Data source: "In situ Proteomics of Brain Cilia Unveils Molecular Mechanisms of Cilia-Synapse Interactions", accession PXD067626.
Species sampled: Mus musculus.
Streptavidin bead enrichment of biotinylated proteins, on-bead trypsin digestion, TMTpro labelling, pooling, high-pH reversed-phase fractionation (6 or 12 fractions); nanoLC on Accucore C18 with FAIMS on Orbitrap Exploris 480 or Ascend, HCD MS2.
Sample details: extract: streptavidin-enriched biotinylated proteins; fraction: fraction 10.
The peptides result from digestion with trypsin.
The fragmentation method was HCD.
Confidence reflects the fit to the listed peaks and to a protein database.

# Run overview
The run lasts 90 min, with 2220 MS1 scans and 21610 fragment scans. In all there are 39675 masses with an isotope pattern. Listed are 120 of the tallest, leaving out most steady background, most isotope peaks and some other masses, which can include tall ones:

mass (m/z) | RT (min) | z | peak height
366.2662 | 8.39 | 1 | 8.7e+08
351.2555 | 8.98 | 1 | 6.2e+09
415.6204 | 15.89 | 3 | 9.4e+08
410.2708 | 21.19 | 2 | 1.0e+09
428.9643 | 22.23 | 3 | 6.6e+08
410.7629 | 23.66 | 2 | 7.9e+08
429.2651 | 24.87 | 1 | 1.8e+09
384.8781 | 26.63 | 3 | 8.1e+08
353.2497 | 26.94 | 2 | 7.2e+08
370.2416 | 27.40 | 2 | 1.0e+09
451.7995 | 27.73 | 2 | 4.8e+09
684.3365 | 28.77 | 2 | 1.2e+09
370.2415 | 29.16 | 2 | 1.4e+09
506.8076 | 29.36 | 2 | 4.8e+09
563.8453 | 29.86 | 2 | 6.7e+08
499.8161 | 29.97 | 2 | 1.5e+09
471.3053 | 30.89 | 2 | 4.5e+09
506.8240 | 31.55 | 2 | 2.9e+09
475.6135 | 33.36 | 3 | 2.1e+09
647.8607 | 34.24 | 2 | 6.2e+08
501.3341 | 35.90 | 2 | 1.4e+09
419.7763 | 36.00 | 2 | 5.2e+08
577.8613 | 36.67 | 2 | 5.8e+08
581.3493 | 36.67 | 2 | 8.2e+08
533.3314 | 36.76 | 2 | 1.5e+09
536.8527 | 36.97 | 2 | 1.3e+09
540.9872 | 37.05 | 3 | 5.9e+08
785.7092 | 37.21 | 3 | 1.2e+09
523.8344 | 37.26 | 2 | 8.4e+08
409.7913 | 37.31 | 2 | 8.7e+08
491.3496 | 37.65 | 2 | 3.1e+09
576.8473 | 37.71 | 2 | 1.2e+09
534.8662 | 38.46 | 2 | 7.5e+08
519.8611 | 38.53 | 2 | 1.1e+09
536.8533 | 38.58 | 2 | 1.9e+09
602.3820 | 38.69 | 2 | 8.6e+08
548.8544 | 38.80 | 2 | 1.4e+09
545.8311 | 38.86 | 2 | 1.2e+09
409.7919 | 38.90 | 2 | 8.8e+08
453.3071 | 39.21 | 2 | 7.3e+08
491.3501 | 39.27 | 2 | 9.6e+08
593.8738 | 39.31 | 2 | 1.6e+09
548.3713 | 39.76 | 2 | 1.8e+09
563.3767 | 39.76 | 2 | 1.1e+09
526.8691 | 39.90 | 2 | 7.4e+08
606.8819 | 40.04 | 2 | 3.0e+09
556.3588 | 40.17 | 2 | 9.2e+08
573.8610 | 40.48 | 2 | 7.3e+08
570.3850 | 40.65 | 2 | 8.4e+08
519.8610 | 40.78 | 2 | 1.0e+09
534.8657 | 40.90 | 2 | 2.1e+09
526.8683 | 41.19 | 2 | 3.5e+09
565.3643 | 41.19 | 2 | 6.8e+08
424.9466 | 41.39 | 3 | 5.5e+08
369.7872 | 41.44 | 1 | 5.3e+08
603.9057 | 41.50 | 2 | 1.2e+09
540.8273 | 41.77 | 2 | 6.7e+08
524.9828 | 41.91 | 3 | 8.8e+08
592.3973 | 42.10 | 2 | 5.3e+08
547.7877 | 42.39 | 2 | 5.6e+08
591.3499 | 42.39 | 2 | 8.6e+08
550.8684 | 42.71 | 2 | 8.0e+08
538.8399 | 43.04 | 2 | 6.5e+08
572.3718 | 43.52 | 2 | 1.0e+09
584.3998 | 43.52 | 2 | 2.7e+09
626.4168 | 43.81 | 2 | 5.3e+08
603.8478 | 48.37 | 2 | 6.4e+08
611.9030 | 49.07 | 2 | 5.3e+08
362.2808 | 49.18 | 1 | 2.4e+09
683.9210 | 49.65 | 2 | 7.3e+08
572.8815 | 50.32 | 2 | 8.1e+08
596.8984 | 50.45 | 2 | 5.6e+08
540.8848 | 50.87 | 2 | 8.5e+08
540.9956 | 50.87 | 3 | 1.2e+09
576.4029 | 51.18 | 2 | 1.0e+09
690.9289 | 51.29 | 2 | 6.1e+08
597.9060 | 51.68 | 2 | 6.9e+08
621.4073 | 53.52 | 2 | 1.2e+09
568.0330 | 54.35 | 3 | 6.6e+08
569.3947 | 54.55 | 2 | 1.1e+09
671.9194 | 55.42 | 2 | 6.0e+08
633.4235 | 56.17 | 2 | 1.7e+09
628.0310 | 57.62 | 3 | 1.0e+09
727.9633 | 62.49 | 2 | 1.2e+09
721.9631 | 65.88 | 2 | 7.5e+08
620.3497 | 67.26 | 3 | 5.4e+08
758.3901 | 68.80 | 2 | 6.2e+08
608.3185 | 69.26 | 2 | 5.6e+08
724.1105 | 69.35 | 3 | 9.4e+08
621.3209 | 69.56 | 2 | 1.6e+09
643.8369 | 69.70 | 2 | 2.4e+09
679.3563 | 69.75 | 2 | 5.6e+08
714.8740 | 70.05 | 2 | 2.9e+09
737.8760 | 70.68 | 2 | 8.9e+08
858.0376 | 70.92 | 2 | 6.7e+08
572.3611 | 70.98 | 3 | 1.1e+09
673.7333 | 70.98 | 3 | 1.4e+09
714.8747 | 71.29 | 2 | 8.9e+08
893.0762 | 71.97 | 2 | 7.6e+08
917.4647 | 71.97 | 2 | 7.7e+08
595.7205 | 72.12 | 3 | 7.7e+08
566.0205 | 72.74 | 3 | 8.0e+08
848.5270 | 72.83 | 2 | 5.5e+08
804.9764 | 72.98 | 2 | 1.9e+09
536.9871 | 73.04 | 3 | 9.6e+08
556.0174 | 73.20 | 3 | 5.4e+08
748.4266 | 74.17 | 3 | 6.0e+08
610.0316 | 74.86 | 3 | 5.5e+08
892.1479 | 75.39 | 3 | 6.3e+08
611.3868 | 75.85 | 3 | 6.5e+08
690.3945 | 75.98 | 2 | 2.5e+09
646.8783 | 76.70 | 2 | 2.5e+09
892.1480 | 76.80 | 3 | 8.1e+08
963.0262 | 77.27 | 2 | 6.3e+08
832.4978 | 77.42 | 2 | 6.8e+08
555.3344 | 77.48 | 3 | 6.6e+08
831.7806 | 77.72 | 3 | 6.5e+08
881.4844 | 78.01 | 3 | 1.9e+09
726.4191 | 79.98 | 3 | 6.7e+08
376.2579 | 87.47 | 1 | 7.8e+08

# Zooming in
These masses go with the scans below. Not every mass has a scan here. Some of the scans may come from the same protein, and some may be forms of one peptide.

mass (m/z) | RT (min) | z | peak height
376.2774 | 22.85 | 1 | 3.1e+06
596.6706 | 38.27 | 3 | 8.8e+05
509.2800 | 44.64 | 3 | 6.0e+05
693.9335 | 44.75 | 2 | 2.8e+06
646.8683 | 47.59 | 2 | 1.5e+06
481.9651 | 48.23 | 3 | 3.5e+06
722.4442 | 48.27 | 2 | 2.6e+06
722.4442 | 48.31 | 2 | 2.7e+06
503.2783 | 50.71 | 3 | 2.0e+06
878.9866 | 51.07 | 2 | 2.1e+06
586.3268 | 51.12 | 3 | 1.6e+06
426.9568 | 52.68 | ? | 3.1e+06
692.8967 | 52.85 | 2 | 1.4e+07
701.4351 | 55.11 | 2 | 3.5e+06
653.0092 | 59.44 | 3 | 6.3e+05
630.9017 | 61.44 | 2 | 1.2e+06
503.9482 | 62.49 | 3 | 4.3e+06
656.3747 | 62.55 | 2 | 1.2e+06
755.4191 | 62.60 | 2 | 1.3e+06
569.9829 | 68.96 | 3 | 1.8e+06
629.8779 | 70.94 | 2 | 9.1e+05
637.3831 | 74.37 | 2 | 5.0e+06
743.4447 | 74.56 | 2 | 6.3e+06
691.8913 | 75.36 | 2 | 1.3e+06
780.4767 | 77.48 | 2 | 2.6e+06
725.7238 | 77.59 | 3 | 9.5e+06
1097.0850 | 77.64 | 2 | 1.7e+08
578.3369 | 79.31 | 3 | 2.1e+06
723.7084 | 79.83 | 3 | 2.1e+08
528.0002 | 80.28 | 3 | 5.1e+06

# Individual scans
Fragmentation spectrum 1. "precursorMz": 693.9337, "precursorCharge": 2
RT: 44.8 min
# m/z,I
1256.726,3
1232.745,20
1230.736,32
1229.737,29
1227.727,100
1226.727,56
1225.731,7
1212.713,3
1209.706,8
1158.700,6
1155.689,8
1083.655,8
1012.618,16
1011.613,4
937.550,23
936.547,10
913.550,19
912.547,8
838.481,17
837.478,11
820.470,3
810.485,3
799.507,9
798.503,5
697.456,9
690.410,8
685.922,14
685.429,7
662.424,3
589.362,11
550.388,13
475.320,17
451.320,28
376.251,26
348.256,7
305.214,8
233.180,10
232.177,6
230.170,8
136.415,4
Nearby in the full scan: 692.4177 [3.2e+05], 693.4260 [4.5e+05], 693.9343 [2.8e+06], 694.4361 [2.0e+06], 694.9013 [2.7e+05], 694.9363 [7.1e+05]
Assignments:
m/z 451.32: y1+
m/z 550.39: y2+
m/z 697.46: y3+
m/z 798.50: y4+
m/z 912.55: y5+
m/z 1011.61: y6+
m/z 376.25: b1+
m/z 475.32: b2+
m/z 589.36: b3+
m/z 690.41: b4+
m/z 837.48: b5+
m/z 936.55: b6+
m/z 348.26: a1+
m/z 305.21: whole tag
Potential peptides:
  [TMTpro]-AVNTFVK[TMTpro] 0.99

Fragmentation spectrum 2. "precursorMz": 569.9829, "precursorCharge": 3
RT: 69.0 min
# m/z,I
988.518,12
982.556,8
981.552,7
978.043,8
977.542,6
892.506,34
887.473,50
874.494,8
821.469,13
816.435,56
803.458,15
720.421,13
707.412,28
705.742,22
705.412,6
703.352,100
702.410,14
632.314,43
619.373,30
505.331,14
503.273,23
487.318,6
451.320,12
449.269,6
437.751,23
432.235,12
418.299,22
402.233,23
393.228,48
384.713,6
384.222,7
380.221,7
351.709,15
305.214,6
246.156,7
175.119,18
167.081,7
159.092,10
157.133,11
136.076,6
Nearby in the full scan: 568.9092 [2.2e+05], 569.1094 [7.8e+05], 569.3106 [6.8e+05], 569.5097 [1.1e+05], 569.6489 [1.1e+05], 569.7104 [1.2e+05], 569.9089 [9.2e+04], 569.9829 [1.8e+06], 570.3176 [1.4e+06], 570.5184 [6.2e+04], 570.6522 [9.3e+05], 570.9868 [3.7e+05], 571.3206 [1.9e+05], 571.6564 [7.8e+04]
Assignments:
m/z 175.12: y1+
m/z 246.16: y2+
m/z 432.24: y3+
m/z 503.27: y4+
m/z 632.31: y5+
m/z 703.35: y6+
m/z 816.44: y7+
m/z 887.47: y8+
m/z 988.52: y9+
m/z 418.30: b1+
m/z 505.33: b2+
m/z 619.37: b3+
m/z 720.42: b4+
m/z 821.47: b5+
m/z 892.51: b6+
m/z 487.32: b2-H2O+
m/z 702.41: b4-H2O+
m/z 803.46: b5-H2O+
m/z 874.49: b6-H2O+
m/z 159.09: immonium W
m/z 305.21: whole tag
Potential peptides:
  [TMTpro]-LSNTTAIAEAWAR 0.99

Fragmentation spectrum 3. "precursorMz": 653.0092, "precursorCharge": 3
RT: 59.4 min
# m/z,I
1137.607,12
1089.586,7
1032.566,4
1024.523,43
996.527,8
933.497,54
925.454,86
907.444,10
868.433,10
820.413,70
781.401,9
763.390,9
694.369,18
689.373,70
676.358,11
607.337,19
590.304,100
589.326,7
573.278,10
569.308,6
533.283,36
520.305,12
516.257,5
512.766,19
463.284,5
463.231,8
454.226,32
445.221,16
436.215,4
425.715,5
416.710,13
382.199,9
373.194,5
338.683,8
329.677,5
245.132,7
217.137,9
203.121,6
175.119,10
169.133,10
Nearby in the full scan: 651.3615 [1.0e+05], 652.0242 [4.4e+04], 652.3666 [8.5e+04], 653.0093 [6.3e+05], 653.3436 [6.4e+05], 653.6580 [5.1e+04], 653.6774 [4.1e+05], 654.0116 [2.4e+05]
Assignments:
m/z 175.12: y1+
m/z 533.28: y4+
m/z 590.30: y5+
m/z 689.37: y6+
m/z 820.41: y7+
m/z 933.50: y8+
m/z 1032.57: y9+
m/z 1089.59: y10+
m/z 463.28: b2+
m/z 520.31: b3+
m/z 607.34: b4+
m/z 694.37: b5+
m/z 781.40: b6+
m/z 868.43: b7+
m/z 925.45: b8+
m/z 1024.52: b9+
m/z 1137.61: b10+
m/z 516.26: y4-NH3+
m/z 573.28: y5-NH3+
m/z 589.33: b4-H2O+
m/z 676.36: b5-H2O+
m/z 763.39: b6-H2O+
m/z 907.44: b8-H2O+
m/z 996.53: a9+
m/z 217.14: int(LM-CO)
m/z 245.13: int(LM)
Potential peptides:
  [TMTpro]-GTGSSSSGVLMVGPNFR 0.99

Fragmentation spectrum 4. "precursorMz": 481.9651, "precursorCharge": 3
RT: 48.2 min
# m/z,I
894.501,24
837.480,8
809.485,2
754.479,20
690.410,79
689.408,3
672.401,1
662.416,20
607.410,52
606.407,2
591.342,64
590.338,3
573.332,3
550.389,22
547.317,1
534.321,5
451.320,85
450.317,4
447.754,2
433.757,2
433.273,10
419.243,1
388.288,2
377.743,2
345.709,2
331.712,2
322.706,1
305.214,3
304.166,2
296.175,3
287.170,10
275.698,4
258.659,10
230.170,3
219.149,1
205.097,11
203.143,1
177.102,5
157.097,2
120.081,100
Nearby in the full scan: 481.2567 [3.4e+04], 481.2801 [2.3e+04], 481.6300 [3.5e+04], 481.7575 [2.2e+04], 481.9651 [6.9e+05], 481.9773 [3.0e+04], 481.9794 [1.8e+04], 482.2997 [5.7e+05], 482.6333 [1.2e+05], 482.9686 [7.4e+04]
Assignments:
m/z 451.32: y1+
m/z 550.39: y2+
m/z 275.70: y2++
m/z 607.41: y3+
m/z 754.48: y4+
m/z 377.74: y4++
m/z 433.27: b1+
m/z 534.32: b2+
m/z 591.34: b3+
m/z 690.41: b4+
m/z 837.48: b5+
m/z 894.50: b6+
m/z 573.33: b3-H2O+
m/z 672.40: b4-H2O+
m/z 662.42: a4+
m/z 809.49: a5+
m/z 157.10: int(GV)
m/z 177.10: int(FG-CO)
m/z 205.10: int(FG)
m/z 304.17: int(GVF)
m/z 120.08: immonium F
m/z 305.21: whole tag
Potential peptides:
  [TMTpro]-QTGVFGVK[TMTpro] 0.99

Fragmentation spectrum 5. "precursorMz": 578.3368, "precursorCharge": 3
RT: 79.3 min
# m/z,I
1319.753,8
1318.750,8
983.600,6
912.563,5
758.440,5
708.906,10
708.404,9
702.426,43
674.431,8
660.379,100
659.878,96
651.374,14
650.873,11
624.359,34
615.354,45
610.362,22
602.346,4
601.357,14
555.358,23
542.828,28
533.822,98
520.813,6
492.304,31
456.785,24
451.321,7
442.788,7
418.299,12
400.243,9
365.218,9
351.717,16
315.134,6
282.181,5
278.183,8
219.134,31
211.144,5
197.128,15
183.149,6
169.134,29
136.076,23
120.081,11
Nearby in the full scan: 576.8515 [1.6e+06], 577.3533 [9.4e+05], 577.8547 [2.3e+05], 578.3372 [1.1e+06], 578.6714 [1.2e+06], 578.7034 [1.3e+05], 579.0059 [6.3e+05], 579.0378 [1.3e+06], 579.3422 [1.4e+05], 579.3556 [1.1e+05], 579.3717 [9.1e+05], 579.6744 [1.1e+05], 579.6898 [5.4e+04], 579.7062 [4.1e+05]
Assignments:
m/z 219.13: y2+
m/z 418.30: b1+
m/z 555.36: b2+
m/z 278.18: b2++
m/z 702.43: b3+
m/z 351.72: b3++
m/z 400.24: b4++
m/z 912.56: b5+
m/z 456.79: b5++
m/z 983.60: b6+
m/z 492.30: b6++
m/z 542.83: b7++
m/z 624.36: b8++
m/z 1318.75: b9+
m/z 659.88: b9++
m/z 708.40: b10++
m/z 533.82: b7-H2O++
m/z 615.35: b8-H2O++
m/z 650.87: b9-H2O++
m/z 674.43: a3+
m/z 169.13: int(PV-CO)
m/z 183.15: int(PL-CO)
m/z 197.13: int(PV)
m/z 211.14: int(PL)
m/z 282.18: int(PLA)
m/z 120.08: immonium F
m/z 136.08: immonium Y
m/z 651.37: b9-H2O++ isotope
m/z 660.38: b9++ isotope
m/z 708.91: b10++ isotope
m/z 1319.75: b9+ isotope
Potential peptides:
  [TMTpro]-IHFPLATYAPVIS 0.99

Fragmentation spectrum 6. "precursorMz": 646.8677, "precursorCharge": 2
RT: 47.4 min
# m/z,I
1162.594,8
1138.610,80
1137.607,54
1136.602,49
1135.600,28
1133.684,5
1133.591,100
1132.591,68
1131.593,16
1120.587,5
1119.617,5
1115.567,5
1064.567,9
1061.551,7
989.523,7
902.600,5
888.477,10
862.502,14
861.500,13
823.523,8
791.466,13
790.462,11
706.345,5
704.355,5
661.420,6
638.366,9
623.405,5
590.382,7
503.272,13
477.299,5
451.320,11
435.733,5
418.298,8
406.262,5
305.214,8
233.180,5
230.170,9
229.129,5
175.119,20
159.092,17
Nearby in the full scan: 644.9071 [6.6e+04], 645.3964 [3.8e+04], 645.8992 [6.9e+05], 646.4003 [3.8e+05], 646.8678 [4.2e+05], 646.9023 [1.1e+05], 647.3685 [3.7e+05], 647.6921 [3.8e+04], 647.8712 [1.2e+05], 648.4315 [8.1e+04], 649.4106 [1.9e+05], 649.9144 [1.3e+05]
Compared with scan 2, this peptide measures about 415.21 Da lighter. The peaks in common include scan 2's y1+ and y4+. Shifted by that mass: that scan's b5+ to 406.26 (b1+ here), b6+ to 477.30 (b2+ here).
Assignments:
m/z 175.12: y1+
m/z 503.27: y4+
m/z 406.26: b1+
m/z 477.30: b2+
m/z 590.38: b3+
m/z 661.42: b4+
m/z 790.46: b5+
m/z 861.50: b6+
m/z 229.13: y2-NH3+
m/z 159.09: immonium W
m/z 305.21: whole tag
m/z 862.50: b6+ isotope
Potential peptides:
  [TMTpro]-TAIAEAWAR 0.99

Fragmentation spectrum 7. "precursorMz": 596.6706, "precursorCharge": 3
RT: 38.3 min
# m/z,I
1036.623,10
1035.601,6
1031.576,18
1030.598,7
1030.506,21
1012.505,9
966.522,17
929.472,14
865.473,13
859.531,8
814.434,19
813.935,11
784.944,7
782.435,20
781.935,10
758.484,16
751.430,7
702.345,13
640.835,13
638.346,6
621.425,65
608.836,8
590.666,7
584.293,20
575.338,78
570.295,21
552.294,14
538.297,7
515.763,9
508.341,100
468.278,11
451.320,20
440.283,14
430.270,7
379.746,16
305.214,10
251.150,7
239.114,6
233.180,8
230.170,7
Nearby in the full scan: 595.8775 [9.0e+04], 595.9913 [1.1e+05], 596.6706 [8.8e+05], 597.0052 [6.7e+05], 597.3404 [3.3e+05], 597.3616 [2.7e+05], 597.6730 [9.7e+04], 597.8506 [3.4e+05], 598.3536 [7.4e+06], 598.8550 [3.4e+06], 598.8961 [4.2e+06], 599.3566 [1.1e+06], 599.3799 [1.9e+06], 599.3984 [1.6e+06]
Assignments:
m/z 451.32: y1+
m/z 508.34: y2+
m/z 621.43: y3+
m/z 758.48: y4+
m/z 379.75: y4++
m/z 859.53: y5+
m/z 430.27: y5++
m/z 468.28: b1+
m/z 702.35: b3+
m/z 929.47: b5+
m/z 584.29: b7++
m/z 640.84: b8++
m/z 638.35: b3-CH4SO+
m/z 751.43: b4-CH4SO+
m/z 865.47: b5-CH4SO+
m/z 966.52: b6-CH4SO+
m/z 1012.51: b6-H2O+
m/z 440.28: a1+
m/z 575.34: precursor-CH4SO+++
m/z 590.67: precursor-H2O+++
m/z 239.11: int(TH)
m/z 251.15: int(HL)
m/z 305.21: whole tag
Potential peptides:
  [TMTpro]-YM[Oxidation]SINTHLGK[TMTpro] 0.99

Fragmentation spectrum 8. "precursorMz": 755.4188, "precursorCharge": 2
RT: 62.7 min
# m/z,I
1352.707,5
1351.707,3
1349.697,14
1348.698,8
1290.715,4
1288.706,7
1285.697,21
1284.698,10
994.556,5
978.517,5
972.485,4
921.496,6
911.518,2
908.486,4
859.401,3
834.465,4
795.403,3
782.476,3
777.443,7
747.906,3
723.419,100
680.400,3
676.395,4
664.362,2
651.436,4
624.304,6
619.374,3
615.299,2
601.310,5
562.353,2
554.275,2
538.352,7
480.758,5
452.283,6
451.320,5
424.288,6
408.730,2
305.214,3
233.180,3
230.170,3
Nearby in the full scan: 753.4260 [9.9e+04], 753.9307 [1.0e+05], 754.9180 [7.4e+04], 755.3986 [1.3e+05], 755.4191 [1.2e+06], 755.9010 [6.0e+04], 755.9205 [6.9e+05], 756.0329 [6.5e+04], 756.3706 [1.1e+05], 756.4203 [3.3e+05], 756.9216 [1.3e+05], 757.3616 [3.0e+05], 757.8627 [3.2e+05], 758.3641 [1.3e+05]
Assignments:
m/z 451.32: y1+
m/z 538.35: y2+
m/z 651.44: y3+
m/z 782.48: y4+
m/z 911.52: y5+
m/z 452.28: b1+
m/z 859.40: b4+
m/z 972.49: b5+
m/z 994.56: y6-CH4SO+
m/z 664.36: b3-CH4SO+
m/z 795.40: b4-CH4SO+
m/z 908.49: b5-CH4SO+
m/z 424.29: a1+
m/z 723.42: precursor-CH4SO++
m/z 305.21: whole tag
Potential peptides:
  [TMTpro]-FM[Oxidation]EMLSK[TMTpro] 0.90

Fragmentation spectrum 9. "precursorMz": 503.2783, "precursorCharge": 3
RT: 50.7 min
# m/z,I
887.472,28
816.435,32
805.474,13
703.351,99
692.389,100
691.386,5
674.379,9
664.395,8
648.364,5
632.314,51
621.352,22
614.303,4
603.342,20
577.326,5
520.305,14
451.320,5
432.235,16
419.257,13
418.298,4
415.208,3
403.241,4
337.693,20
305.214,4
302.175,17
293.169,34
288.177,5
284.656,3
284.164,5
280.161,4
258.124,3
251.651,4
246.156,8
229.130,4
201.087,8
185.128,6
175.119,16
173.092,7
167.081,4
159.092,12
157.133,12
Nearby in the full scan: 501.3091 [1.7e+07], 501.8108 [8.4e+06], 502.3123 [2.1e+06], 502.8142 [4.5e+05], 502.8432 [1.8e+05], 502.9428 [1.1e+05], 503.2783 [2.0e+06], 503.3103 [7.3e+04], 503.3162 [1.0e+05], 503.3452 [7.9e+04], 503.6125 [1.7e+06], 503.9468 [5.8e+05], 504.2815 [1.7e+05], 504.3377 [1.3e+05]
Relative to scan 2, this peptide measures about 200.11 Da lighter. The peaks in common include scan 2's y1+, y2+, y3+, y5+, y6+, y7+ and y8+. Shifted by that mass: scan 2's b3+ to 419.26 (b1+ here), b4+ to 520.31 (b2+ here), b5+ to 621.35 (b3+ here), b6+ to 692.39 (b4+ here).
Assignments:
m/z 175.12: y1+
m/z 246.16: y2+
m/z 432.24: y3+
m/z 632.31: y5+
m/z 703.35: y6+
m/z 816.44: y7+
m/z 887.47: y8+
m/z 419.26: b1+
m/z 520.31: b2+
m/z 621.35: b3+
m/z 692.39: b4+
m/z 805.47: b5+
m/z 229.13: y2-NH3+
m/z 415.21: y3-NH3+
m/z 614.30: y5-H2O+
m/z 603.34: b3-H2O+
m/z 674.38: b4-H2O+
m/z 664.40: a4+
m/z 157.13: int(AI-CO)
m/z 173.09: int(TA)
m/z 185.13: int(AI)
m/z 201.09: int(AE)
m/z 258.12: int(AW)
m/z 159.09: immonium W
m/z 305.21: whole tag
Potential peptides:
  [TMTpro]-NTTAIAEAWAR 0.99

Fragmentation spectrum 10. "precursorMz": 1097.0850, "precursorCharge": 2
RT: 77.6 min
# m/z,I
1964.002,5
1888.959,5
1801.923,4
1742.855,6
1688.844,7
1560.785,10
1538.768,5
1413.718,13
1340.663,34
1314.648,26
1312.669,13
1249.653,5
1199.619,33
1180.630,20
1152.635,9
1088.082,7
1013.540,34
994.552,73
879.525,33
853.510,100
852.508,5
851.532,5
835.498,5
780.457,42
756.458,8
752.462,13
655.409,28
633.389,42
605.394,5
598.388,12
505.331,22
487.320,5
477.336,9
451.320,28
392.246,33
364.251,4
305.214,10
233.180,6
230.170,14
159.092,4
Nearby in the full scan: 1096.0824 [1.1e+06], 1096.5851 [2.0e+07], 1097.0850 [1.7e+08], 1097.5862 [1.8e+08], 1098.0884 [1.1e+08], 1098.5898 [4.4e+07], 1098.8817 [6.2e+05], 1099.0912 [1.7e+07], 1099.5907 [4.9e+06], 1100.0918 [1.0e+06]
Assignments:
m/z 451.32: y1+
m/z 598.39: y2+
m/z 655.41: y3+
m/z 756.46: y4+
m/z 853.51: y5+
m/z 1013.54: y6+
m/z 1199.62: y7+
m/z 1314.65: y8+
m/z 1413.72: y9+
m/z 1560.79: y10+
m/z 1688.84: y11+
m/z 1801.92: y12+
m/z 392.25: b1+
m/z 505.33: b2+
m/z 633.39: b3+
m/z 780.46: b4+
m/z 879.53: b5+
m/z 994.55: b6+
m/z 1180.63: b7+
m/z 1340.66: b8+
m/z 1538.77: b10+
m/z 1742.86: b12+
m/z 835.50: y5-H2O+
m/z 487.32: b2-H2O+
m/z 364.25: a1+
m/z 477.34: a2+
m/z 605.39: a3+
m/z 752.46: a4+
m/z 851.53: a5+
m/z 1152.64: a7+
m/z 1312.67: a8+
m/z 1088.08: precursor-H2O++
m/z 159.09: immonium W
m/z 305.21: whole tag
Potential peptides:
  [TMTpro]-SIQFVDWC[Carbamidomethyl]PTGFK[TMTpro] 0.99

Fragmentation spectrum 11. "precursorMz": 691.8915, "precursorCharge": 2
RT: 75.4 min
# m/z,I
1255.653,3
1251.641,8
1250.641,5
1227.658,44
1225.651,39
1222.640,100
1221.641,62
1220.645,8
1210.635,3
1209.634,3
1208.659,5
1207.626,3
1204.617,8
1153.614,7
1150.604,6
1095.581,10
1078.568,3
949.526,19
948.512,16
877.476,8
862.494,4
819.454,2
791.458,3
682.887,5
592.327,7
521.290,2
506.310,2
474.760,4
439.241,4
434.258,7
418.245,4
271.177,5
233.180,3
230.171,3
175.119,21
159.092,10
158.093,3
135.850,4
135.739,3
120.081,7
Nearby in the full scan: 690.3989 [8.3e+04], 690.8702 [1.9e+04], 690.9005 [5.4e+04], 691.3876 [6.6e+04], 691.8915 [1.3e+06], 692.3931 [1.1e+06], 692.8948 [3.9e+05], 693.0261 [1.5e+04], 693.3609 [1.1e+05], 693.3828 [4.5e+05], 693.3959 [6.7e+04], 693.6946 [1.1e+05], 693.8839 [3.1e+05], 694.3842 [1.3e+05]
Assignments:
m/z 175.12: y1+
m/z 506.31: y4+
m/z 791.46: y6+
m/z 862.49: y7+
m/z 949.53: y8+
m/z 434.26: b1+
m/z 521.29: b2+
m/z 592.33: b3+
m/z 877.48: b5+
m/z 948.51: b6+
m/z 1095.58: b7+
m/z 1208.66: b8+
m/z 158.09: y1-NH3+
m/z 271.18: y2-NH3+
m/z 418.25: y3-NH3+
m/z 682.89: precursor-H2O++
m/z 120.08: immonium F
m/z 159.09: immonium W
Potential peptides:
  [TMTpro]-ESAVWAFLR 0.99

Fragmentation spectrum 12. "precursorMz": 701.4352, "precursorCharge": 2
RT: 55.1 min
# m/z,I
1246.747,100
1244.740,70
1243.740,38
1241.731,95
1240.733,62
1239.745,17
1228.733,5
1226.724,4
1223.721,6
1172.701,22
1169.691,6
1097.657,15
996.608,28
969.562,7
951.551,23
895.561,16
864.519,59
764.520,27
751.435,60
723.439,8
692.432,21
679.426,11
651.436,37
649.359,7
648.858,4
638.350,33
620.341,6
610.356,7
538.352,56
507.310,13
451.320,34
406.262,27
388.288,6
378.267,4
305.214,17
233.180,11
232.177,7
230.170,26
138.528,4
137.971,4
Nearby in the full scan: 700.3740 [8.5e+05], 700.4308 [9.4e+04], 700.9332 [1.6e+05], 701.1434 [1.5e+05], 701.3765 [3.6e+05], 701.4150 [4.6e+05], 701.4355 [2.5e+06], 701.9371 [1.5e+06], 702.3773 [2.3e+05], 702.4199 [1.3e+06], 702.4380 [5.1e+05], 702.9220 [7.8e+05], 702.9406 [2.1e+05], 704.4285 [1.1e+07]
Assignments:
m/z 451.32: y1+
m/z 538.35: y2+
m/z 651.44: y3+
m/z 764.52: y4+
m/z 895.56: y5+
m/z 996.61: y6+
m/z 406.26: b1+
m/z 507.31: b2+
m/z 638.35: b3+
m/z 751.44: b4+
m/z 864.52: b5+
m/z 951.55: b6+
m/z 620.34: b3-H2O+
m/z 378.27: a1+
m/z 610.36: a3+
m/z 723.44: a4+
m/z 692.43: precursor-H2O++
m/z 305.21: whole tag
Potential peptides:
  [TMTpro]-TTMLLSK[TMTpro] 0.99

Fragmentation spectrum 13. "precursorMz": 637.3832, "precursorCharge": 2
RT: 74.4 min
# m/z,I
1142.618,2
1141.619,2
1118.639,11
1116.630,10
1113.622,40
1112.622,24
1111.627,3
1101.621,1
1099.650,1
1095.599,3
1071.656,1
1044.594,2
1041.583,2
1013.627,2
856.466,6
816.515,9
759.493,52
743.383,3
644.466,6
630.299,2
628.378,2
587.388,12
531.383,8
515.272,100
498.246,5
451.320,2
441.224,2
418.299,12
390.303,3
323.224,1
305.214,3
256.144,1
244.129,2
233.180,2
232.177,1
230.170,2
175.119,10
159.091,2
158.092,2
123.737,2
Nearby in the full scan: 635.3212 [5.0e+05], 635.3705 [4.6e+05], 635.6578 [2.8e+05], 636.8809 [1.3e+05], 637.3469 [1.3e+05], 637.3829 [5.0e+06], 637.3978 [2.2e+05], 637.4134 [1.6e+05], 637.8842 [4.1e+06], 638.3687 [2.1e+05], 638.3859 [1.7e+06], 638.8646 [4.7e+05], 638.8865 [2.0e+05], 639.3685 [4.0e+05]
Assignments:
m/z 175.12: y1+
m/z 515.27: y4+
m/z 630.30: y5+
m/z 743.38: y6+
m/z 856.47: y7+
m/z 418.30: b1+
m/z 531.38: b2+
m/z 644.47: b3+
m/z 759.49: b4+
m/z 816.52: b5+
m/z 1099.65: b7+
m/z 158.09: y1-NH3+
m/z 441.22: y3-NH3+
m/z 498.25: y4-NH3+
m/z 390.30: a1+
m/z 1071.66: a7+
m/z 628.38: precursor-H2O++
m/z 159.09: immonium W
m/z 305.21: whole tag
Potential peptides:
  [TMTpro]-LLLDGPWR 0.99

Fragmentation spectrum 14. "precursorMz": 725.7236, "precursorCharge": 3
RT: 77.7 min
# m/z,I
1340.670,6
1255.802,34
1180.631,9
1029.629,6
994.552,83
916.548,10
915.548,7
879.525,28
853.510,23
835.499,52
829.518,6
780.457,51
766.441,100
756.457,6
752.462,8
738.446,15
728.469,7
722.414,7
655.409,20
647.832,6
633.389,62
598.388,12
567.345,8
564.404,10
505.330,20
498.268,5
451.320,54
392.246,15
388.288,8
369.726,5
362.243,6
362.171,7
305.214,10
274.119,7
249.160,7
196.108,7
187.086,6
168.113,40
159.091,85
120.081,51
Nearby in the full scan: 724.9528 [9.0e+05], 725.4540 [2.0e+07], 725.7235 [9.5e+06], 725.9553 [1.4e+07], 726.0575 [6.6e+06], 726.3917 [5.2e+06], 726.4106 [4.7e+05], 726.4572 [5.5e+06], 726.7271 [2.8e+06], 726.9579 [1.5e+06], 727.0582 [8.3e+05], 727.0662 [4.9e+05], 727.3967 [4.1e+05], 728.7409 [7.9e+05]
Relative to scan 10, this peptide measures about 18.01 Da lighter. Shared peaks include that scan's b4+, b5+, b6+, b7+, b8+, y1+, y2+ and y3+. Moved by the same mass: that scan's y4+ to 738.45, y5+ to 835.50.
Assignments:
m/z 451.32: y1+
m/z 598.39: y2+
m/z 655.41: y3+
m/z 738.45: y4+
m/z 369.73: y4++
m/z 835.50: y5+
m/z 498.27: y6++
m/z 392.25: b1+
m/z 505.33: b2+
m/z 633.39: b3+
m/z 780.46: b4+
m/z 879.53: b5+
m/z 994.55: b6+
m/z 1180.63: b7+
m/z 1340.67: b8+
m/z 752.46: a4+
m/z 362.17: int(FVD)
m/z 120.08: immonium F
m/z 159.09: immonium W
m/z 305.21: whole tag
Potential peptides:
  [TMTpro]-SIQFVDWC[Carbamidomethyl]PT[Dehydrated]GFK[TMTpro] 0.90

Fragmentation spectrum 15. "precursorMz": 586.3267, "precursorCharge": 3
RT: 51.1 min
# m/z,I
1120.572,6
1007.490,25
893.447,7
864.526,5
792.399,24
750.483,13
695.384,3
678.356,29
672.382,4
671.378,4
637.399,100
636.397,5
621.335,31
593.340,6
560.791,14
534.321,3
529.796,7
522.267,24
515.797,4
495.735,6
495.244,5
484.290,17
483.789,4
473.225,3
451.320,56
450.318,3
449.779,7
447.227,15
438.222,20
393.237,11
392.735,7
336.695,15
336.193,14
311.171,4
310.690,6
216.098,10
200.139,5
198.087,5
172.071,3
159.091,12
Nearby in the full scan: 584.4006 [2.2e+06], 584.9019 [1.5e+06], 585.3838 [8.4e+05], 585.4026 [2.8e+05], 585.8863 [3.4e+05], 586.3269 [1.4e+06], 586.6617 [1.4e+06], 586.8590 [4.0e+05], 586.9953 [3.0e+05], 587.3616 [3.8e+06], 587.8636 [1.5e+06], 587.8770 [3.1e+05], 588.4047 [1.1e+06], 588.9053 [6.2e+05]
Assignments:
m/z 451.32: y1+
m/z 637.40: y2+
m/z 750.48: y3+
m/z 864.53: y4+
m/z 522.27: b2+
m/z 621.34: b3+
m/z 678.36: b4+
m/z 792.40: b5+
m/z 893.45: b6+
m/z 1007.49: b7+
m/z 1120.57: b8+
m/z 310.69: y2-NH3++
m/z 593.34: a3+
m/z 172.07: int(GN)
m/z 198.09: int(NT-H2O)
m/z 216.10: int(NT)
m/z 159.09: immonium W
Potential peptides:
  [TMTpro]-GC[Carbamidomethyl]VGNTNIWK[TMTpro] 0.99

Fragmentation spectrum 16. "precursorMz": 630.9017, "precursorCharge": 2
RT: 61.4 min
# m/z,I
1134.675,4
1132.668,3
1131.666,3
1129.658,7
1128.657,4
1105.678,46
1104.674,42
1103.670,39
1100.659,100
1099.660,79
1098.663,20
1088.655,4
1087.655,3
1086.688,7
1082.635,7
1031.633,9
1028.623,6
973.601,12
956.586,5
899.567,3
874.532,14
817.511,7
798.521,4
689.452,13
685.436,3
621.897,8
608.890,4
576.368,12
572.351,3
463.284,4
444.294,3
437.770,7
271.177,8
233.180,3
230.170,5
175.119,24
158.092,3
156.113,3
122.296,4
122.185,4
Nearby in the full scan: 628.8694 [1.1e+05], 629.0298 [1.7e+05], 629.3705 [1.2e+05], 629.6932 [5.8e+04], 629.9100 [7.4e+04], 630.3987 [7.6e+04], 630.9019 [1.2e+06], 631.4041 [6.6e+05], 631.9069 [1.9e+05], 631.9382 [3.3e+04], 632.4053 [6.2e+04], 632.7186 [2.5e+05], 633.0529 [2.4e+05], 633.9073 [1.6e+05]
Assignments:
m/z 175.12: y1+
m/z 444.29: y4+
m/z 572.35: y5+
m/z 685.44: y6+
m/z 798.52: y7+
m/z 899.57: y8+
m/z 463.28: b2+
m/z 576.37: b3+
m/z 689.45: b4+
m/z 817.51: b5+
m/z 874.53: b6+
m/z 973.60: b7+
m/z 1086.69: b8+
m/z 158.09: y1-NH3+
m/z 271.18: y2-NH3+
m/z 621.90: precursor-H2O++
Potential peptides:
  [TMTpro]-GTLIQGVLR 0.99

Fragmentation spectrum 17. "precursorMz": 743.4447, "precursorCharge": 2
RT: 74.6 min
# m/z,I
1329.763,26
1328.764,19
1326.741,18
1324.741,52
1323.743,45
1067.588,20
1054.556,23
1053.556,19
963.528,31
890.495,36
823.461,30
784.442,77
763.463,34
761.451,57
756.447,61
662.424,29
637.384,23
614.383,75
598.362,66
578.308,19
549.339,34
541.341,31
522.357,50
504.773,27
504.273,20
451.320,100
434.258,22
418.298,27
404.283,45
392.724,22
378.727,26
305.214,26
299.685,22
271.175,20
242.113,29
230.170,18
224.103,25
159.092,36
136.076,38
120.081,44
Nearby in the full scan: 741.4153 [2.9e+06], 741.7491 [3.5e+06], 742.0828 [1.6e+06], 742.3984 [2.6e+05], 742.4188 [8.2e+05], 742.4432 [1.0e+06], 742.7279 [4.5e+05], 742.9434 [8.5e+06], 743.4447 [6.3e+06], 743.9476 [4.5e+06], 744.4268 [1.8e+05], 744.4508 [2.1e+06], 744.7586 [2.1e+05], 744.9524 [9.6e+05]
Assignments:
m/z 451.32: y1+
m/z 522.36: y2+
m/z 637.38: y3+
m/z 823.46: y4+
m/z 1067.59: y6+
m/z 418.30: b1+
m/z 549.34: b2+
m/z 662.42: b3+
m/z 963.53: b5+
m/z 159.09: immonium W
m/z 305.21: whole tag
Potential peptides:
  [TMTpro]-LMLWDAK[TMTpro] with an M+1 precursor 0.99

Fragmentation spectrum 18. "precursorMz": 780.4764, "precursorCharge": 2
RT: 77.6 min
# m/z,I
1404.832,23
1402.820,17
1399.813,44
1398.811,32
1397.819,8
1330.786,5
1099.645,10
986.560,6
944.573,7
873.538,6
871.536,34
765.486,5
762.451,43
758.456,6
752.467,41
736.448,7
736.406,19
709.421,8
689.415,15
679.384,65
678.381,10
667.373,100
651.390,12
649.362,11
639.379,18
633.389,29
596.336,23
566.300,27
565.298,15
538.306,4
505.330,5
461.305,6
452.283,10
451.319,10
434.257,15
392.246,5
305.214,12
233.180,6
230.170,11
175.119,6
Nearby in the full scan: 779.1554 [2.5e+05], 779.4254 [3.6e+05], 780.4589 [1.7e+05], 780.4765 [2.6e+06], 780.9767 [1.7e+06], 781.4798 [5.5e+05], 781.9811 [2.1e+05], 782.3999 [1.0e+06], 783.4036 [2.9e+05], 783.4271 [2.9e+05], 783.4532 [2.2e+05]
Assignments:
m/z 175.12: y1+
m/z 758.46: y8+
m/z 871.54: y9+
m/z 986.56: y10+
m/z 1099.65: y11+
m/z 461.31: b2+
m/z 689.42: b4+
m/z 873.54: b6+
m/z 944.57: b7+
m/z 305.21: whole tag
Potential peptides:
  [TMTpro]-GVIDLAALGITGR 0.90

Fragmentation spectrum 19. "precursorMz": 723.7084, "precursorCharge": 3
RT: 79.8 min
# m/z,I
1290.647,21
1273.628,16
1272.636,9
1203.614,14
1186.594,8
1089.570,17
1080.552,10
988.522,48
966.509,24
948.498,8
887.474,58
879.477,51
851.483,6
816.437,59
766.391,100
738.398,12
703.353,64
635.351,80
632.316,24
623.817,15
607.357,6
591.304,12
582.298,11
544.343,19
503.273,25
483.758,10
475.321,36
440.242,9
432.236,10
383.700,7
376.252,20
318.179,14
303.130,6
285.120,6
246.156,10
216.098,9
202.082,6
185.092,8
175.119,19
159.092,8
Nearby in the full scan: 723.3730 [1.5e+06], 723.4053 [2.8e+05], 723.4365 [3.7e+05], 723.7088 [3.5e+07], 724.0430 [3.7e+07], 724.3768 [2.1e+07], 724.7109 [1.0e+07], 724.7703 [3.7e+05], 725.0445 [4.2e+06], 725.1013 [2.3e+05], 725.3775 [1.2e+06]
Relative to scan 2, the neutral mass is about 461.18 Da heavier. The peaks in common include scan 2's y2+, y3+, y4+, y5+, y6+, y7+, y8+ and y9+. Shifted by that mass: scan 2's b1+ to 879.48 (b5+ here), b2+ to 966.51 (b6+ here), b3+ to 1080.55 (b7+ here).
Assignments:
m/z 175.12: y1+
m/z 246.16: y2+
m/z 432.24: y3+
m/z 503.27: y4+
m/z 632.32: y5+
m/z 703.35: y6+
m/z 816.44: y7+
m/z 887.47: y8+
m/z 988.52: y9+
m/z 1089.57: y10+
m/z 1203.61: y11+
m/z 1290.65: y12+
m/z 376.25: b1+
m/z 475.32: b2+
m/z 635.35: b3+
m/z 766.39: b4+
m/z 879.48: b5+
m/z 966.51: b6+
m/z 1080.55: b7+
m/z 1186.59: y11-NH3+
m/z 1272.64: y12-H2O+
m/z 1273.63: y12-NH3+
m/z 948.50: b6-H2O+
m/z 607.36: a3+
m/z 738.40: a4+
m/z 851.48: a5+
m/z 202.08: int(SN)
m/z 216.10: int(NT)
m/z 285.12: int(SNT-H2O)
m/z 303.13: int(SNT)
m/z 159.09: immonium W
Potential peptides:
  [TMTpro]-AVC[Carbamidomethyl]MLSNTTAIAEAWAR 0.99

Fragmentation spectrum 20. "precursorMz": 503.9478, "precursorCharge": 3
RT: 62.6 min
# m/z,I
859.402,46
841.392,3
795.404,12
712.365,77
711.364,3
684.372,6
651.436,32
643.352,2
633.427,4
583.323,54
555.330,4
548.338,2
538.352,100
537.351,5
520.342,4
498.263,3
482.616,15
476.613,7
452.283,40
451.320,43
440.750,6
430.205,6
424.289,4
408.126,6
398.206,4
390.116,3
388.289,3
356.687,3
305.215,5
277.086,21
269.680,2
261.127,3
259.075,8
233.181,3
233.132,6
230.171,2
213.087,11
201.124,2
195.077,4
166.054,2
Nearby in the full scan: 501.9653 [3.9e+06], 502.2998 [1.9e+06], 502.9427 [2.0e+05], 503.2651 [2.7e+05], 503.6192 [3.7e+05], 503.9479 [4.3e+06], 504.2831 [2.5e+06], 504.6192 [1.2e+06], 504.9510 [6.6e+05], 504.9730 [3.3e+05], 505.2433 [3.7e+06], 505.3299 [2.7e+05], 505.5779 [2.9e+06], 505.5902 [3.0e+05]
Same neutral mass as scan 8, at another charge and at about the same time. A modification may sit on another residue here, which would move the fragments between the two sites. The peaks in common include that scan's b1+, b4+, y1+, y2+ and y3+.
Assignments:
m/z 451.32: y1+
m/z 538.35: y2+
m/z 269.68: y2++
m/z 651.44: y3+
m/z 452.28: b1+
m/z 583.32: b2+
m/z 712.37: b3+
m/z 859.40: b4+
m/z 520.34: y2-H2O+
m/z 633.43: y3-H2O+
m/z 795.40: b4-CH4SO+
m/z 841.39: b4-H2O+
m/z 424.29: a1+
m/z 555.33: a2+
m/z 684.37: a3+
m/z 482.62: precursor-CH4SO+++
m/z 201.12: int(LS)
m/z 233.13: int(M[Oxidation]L-CO)
m/z 259.08: int(EM[Oxidation]-H2O)
m/z 261.13: int(M[Oxidation]L)
m/z 277.09: int(EM[Oxidation])
m/z 390.12: int(MEM[Oxidation]-H2O)
m/z 408.13: int(MEM[Oxidation])
m/z 305.22: whole tag
Potential peptides:
  [TMTpro]-FMEM[Oxidation]LSK[TMTpro] 0.99

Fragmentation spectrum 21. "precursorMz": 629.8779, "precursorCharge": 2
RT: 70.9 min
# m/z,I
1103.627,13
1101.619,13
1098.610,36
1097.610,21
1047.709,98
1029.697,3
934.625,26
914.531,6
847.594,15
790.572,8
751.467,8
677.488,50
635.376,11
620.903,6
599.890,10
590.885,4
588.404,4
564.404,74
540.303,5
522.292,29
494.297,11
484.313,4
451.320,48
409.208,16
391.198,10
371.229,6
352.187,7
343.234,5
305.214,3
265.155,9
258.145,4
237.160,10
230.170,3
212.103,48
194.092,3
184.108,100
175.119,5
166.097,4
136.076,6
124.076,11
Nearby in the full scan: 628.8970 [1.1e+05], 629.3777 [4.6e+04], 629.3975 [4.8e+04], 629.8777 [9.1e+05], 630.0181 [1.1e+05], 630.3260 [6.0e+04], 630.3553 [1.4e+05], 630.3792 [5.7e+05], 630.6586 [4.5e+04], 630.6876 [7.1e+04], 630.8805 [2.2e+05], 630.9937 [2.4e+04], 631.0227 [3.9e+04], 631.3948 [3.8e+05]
Assignments:
m/z 175.12: y1+
m/z 588.40: b3+
m/z 751.47: b4+
m/z 914.53: b5+
m/z 136.08: immonium Y
m/z 305.21: whole tag
Potential peptides:
  [TMTpro]-GILYYIGR 0.90

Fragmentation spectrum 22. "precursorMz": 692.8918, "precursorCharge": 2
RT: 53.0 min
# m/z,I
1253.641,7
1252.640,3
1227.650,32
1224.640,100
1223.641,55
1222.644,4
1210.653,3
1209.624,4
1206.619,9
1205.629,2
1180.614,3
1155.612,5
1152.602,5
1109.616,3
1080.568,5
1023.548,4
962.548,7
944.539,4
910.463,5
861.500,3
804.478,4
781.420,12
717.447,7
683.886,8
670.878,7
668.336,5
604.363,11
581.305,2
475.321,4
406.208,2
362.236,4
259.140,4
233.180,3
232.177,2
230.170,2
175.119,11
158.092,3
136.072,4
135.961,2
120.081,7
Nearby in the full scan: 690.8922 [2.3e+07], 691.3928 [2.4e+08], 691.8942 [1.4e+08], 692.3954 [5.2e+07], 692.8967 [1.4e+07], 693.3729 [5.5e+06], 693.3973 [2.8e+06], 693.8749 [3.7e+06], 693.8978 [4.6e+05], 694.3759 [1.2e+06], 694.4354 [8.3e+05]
Assignments:
m/z 175.12: y1+
m/z 581.31: y5+
m/z 668.34: y6+
m/z 781.42: y7+
m/z 910.46: y8+
m/z 1023.55: y9+
m/z 362.24: b1+
m/z 475.32: b2+
m/z 604.36: b3+
m/z 717.45: b4+
m/z 804.48: b5+
m/z 861.50: b6+
m/z 962.55: b7+
m/z 1109.62: b8+
m/z 1210.65: b9+
m/z 158.09: y1-NH3+
m/z 259.14: y2-NH3+
m/z 406.21: y3-NH3+
m/z 944.54: b7-H2O+
m/z 683.89: precursor-H2O++
m/z 120.08: immonium F
Potential peptides:
  [TMTpro]-GLEISGTFTR 0.99

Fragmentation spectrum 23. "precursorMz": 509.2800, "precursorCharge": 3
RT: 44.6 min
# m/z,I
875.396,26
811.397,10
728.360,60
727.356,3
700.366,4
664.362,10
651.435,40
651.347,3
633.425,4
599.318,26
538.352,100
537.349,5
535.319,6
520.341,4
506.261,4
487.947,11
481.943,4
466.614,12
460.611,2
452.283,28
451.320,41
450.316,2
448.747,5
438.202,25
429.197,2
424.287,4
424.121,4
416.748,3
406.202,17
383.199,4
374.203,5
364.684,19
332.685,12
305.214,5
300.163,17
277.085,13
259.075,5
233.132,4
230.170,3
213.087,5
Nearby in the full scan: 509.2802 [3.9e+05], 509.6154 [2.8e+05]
Against scan 8, this peptide measures about 16.00 Da heavier. The peaks in common include scan 8's b1+, y1+, y2+ and y3+. Moved by the same mass: scan 8's b4+ to 875.40.
Assignments:
m/z 451.32: y1+
m/z 538.35: y2+
m/z 651.44: y3+
m/z 452.28: b1+
m/z 599.32: b2+
m/z 728.36: b3+
m/z 875.40: b4+
m/z 520.34: y2-H2O+
m/z 633.43: y3-H2O+
m/z 535.32: b2-CH4SO+
m/z 664.36: b3-CH4SO+
m/z 811.40: b4-CH4SO+
m/z 424.29: a1+
m/z 700.37: a3+
m/z 487.95: precursor-CH4SO+++
m/z 259.08: int(M[Oxidation]E-H2O)
m/z 277.09: int(M[Oxidation]E)
m/z 424.12: int(M[Oxidation]EM[Oxidation])
m/z 305.21: whole tag
Potential peptides:
  [TMTpro]-FM[Oxidation]EM[Oxidation]LSK[TMTpro] 0.99

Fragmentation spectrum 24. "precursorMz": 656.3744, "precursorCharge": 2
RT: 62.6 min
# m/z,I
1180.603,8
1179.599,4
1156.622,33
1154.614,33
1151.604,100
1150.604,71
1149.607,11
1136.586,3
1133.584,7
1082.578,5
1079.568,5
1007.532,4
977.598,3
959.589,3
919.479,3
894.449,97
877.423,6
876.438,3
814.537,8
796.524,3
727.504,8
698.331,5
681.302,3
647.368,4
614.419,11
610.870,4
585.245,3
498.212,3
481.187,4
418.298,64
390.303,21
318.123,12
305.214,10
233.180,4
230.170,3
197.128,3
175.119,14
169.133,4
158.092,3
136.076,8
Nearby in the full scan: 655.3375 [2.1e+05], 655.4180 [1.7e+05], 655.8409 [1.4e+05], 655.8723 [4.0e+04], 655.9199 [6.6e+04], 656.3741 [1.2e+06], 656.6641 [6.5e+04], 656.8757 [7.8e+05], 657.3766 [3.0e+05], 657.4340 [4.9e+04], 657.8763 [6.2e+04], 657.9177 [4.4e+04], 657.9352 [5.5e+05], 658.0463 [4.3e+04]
Assignments:
m/z 175.12: y1+
m/z 498.21: y3+
m/z 585.25: y4+
m/z 698.33: y5+
m/z 894.45: y7+
m/z 418.30: b1+
m/z 614.42: b3+
m/z 727.50: b4+
m/z 814.54: b5+
m/z 977.60: b6+
m/z 158.09: y1-NH3+
m/z 318.12: y2-NH3+
m/z 481.19: y3-NH3+
m/z 681.30: y5-NH3+
m/z 876.44: y7-H2O+
m/z 877.42: y7-NH3+
m/z 796.52: b5-H2O+
m/z 959.59: b6-H2O+
m/z 390.30: a1+
m/z 647.37: precursor-H2O++
m/z 169.13: int(PV-CO)
m/z 197.13: int(PV)
m/z 136.08: immonium Y
m/z 305.21: whole tag
Potential peptides:
  [TMTpro]-LPVLSYC[Carbamidomethyl]R 0.99

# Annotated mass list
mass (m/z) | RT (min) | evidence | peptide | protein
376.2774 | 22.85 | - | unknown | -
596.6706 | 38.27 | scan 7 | [TMTpro]-YM[Oxidation]SINTHLGK[TMTpro] | Csnk1g3 (or a close relative)
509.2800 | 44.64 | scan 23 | [TMTpro]-FM[Oxidation]EM[Oxidation]LSK[TMTpro] | Ap1b1
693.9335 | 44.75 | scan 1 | [TMTpro]-AVNTFVK[TMTpro] | Ap1b1
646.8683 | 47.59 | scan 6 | [TMTpro]-TAIAEAWAR | Tuba1b (or a close relative)
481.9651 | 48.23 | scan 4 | [TMTpro]-QTGVFGVK[TMTpro] | Abr (or a close relative)
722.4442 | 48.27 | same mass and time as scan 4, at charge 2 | [TMTpro]-QTGVFGVK[TMTpro] | Abr (or a close relative)
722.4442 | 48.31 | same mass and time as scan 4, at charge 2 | [TMTpro]-QTGVFGVK[TMTpro] | Abr (or a close relative)
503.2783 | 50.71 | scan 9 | [TMTpro]-NTTAIAEAWAR | Tuba1b (or a close relative)
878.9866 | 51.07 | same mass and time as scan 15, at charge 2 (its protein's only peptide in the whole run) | [TMTpro]-GC[Carbamidomethyl]VGNTNIWK[TMTpro] | Grin1 (rests on one peptide)
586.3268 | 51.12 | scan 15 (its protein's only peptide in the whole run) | [TMTpro]-GC[Carbamidomethyl]VGNTNIWK[TMTpro] | Grin1 (rests on one peptide)
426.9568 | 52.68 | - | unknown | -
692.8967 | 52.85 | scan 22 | [TMTpro]-GLEISGTFTR | Ap1b1
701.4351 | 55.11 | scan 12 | [TMTpro]-TTMLLSK[TMTpro] | Dctn3
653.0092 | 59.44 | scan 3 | [TMTpro]-GTGSSSSGVLMVGPNFR | Csnk1g3
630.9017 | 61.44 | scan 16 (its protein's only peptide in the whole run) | [TMTpro]-GTLIQGVLR | Dis3l2 (rests on one peptide)
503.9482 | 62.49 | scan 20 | [TMTpro]-FMEM[Oxidation]LSK[TMTpro] | Ap1b1
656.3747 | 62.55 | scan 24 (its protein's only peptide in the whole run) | [TMTpro]-LPVLSYC[Carbamidomethyl]R | Mtmr6 (rests on one peptide)
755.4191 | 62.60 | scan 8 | [TMTpro]-FM[Oxidation]EMLSK[TMTpro] | Ap1b1
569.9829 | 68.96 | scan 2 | [TMTpro]-LSNTTAIAEAWAR | Tuba1b (or a close relative)
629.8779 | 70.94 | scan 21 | [TMTpro]-GILYYIGR | Magee1
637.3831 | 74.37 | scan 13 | [TMTpro]-LLLDGPWR | Cdc42bpb
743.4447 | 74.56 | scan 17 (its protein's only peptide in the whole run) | [TMTpro]-LMLWDAK[TMTpro] with an M+1 precursor | Ubr1 (rests on one peptide)
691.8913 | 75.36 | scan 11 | [TMTpro]-ESAVWAFLR | Magee1
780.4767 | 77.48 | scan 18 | [TMTpro]-GVIDLAALGITGR | Pik3r4
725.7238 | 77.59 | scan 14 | [TMTpro]-SIQFVDWC[Carbamidomethyl]PT[Dehydrated]GFK[TMTpro] | Tuba1b (or a close relative)
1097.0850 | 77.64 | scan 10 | [TMTpro]-SIQFVDWC[Carbamidomethyl]PTGFK[TMTpro] | Tuba1b (or a close relative)
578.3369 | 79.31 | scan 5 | [TMTpro]-IHFPLATYAPVIS | Tuba1b (or a close relative)
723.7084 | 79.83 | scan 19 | [TMTpro]-AVC[Carbamidomethyl]MLSNTTAIAEAWAR | Tuba1b (or a close relative)
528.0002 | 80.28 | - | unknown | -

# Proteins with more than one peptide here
- Scans 1, 8, 20, 22 and 23: 3 peptides of AP-1 complex subunit beta-1 (Ap1b1, O35643). These scans cover residues 87-93, 266-272 and 728-737 of its 943 residues.
- Scans 2, 5, 6, 9, 10, 14 and 19: 6 peptides of Tubulin alpha-1B chain (Tuba1b, P05213). These scans cover residues 265-277, 340-352 and 374-390 of its 451 residues. Each could also come from a close relative.
- Scans 3 and 7: 2 peptides of Casein kinase I isoform gamma-3 (Csnk1g3, Q8C4X2). These scans cover residues 28-44 and 215-224 of its 424 residues. 1 of the peptides could also come from a close relative.
- Scans 11 and 21: 2 peptides of Melanoma-associated antigen E1 (Magee1, Q6PCZ4). These scans cover residues 731-738 and 815-823 of its 918 residues.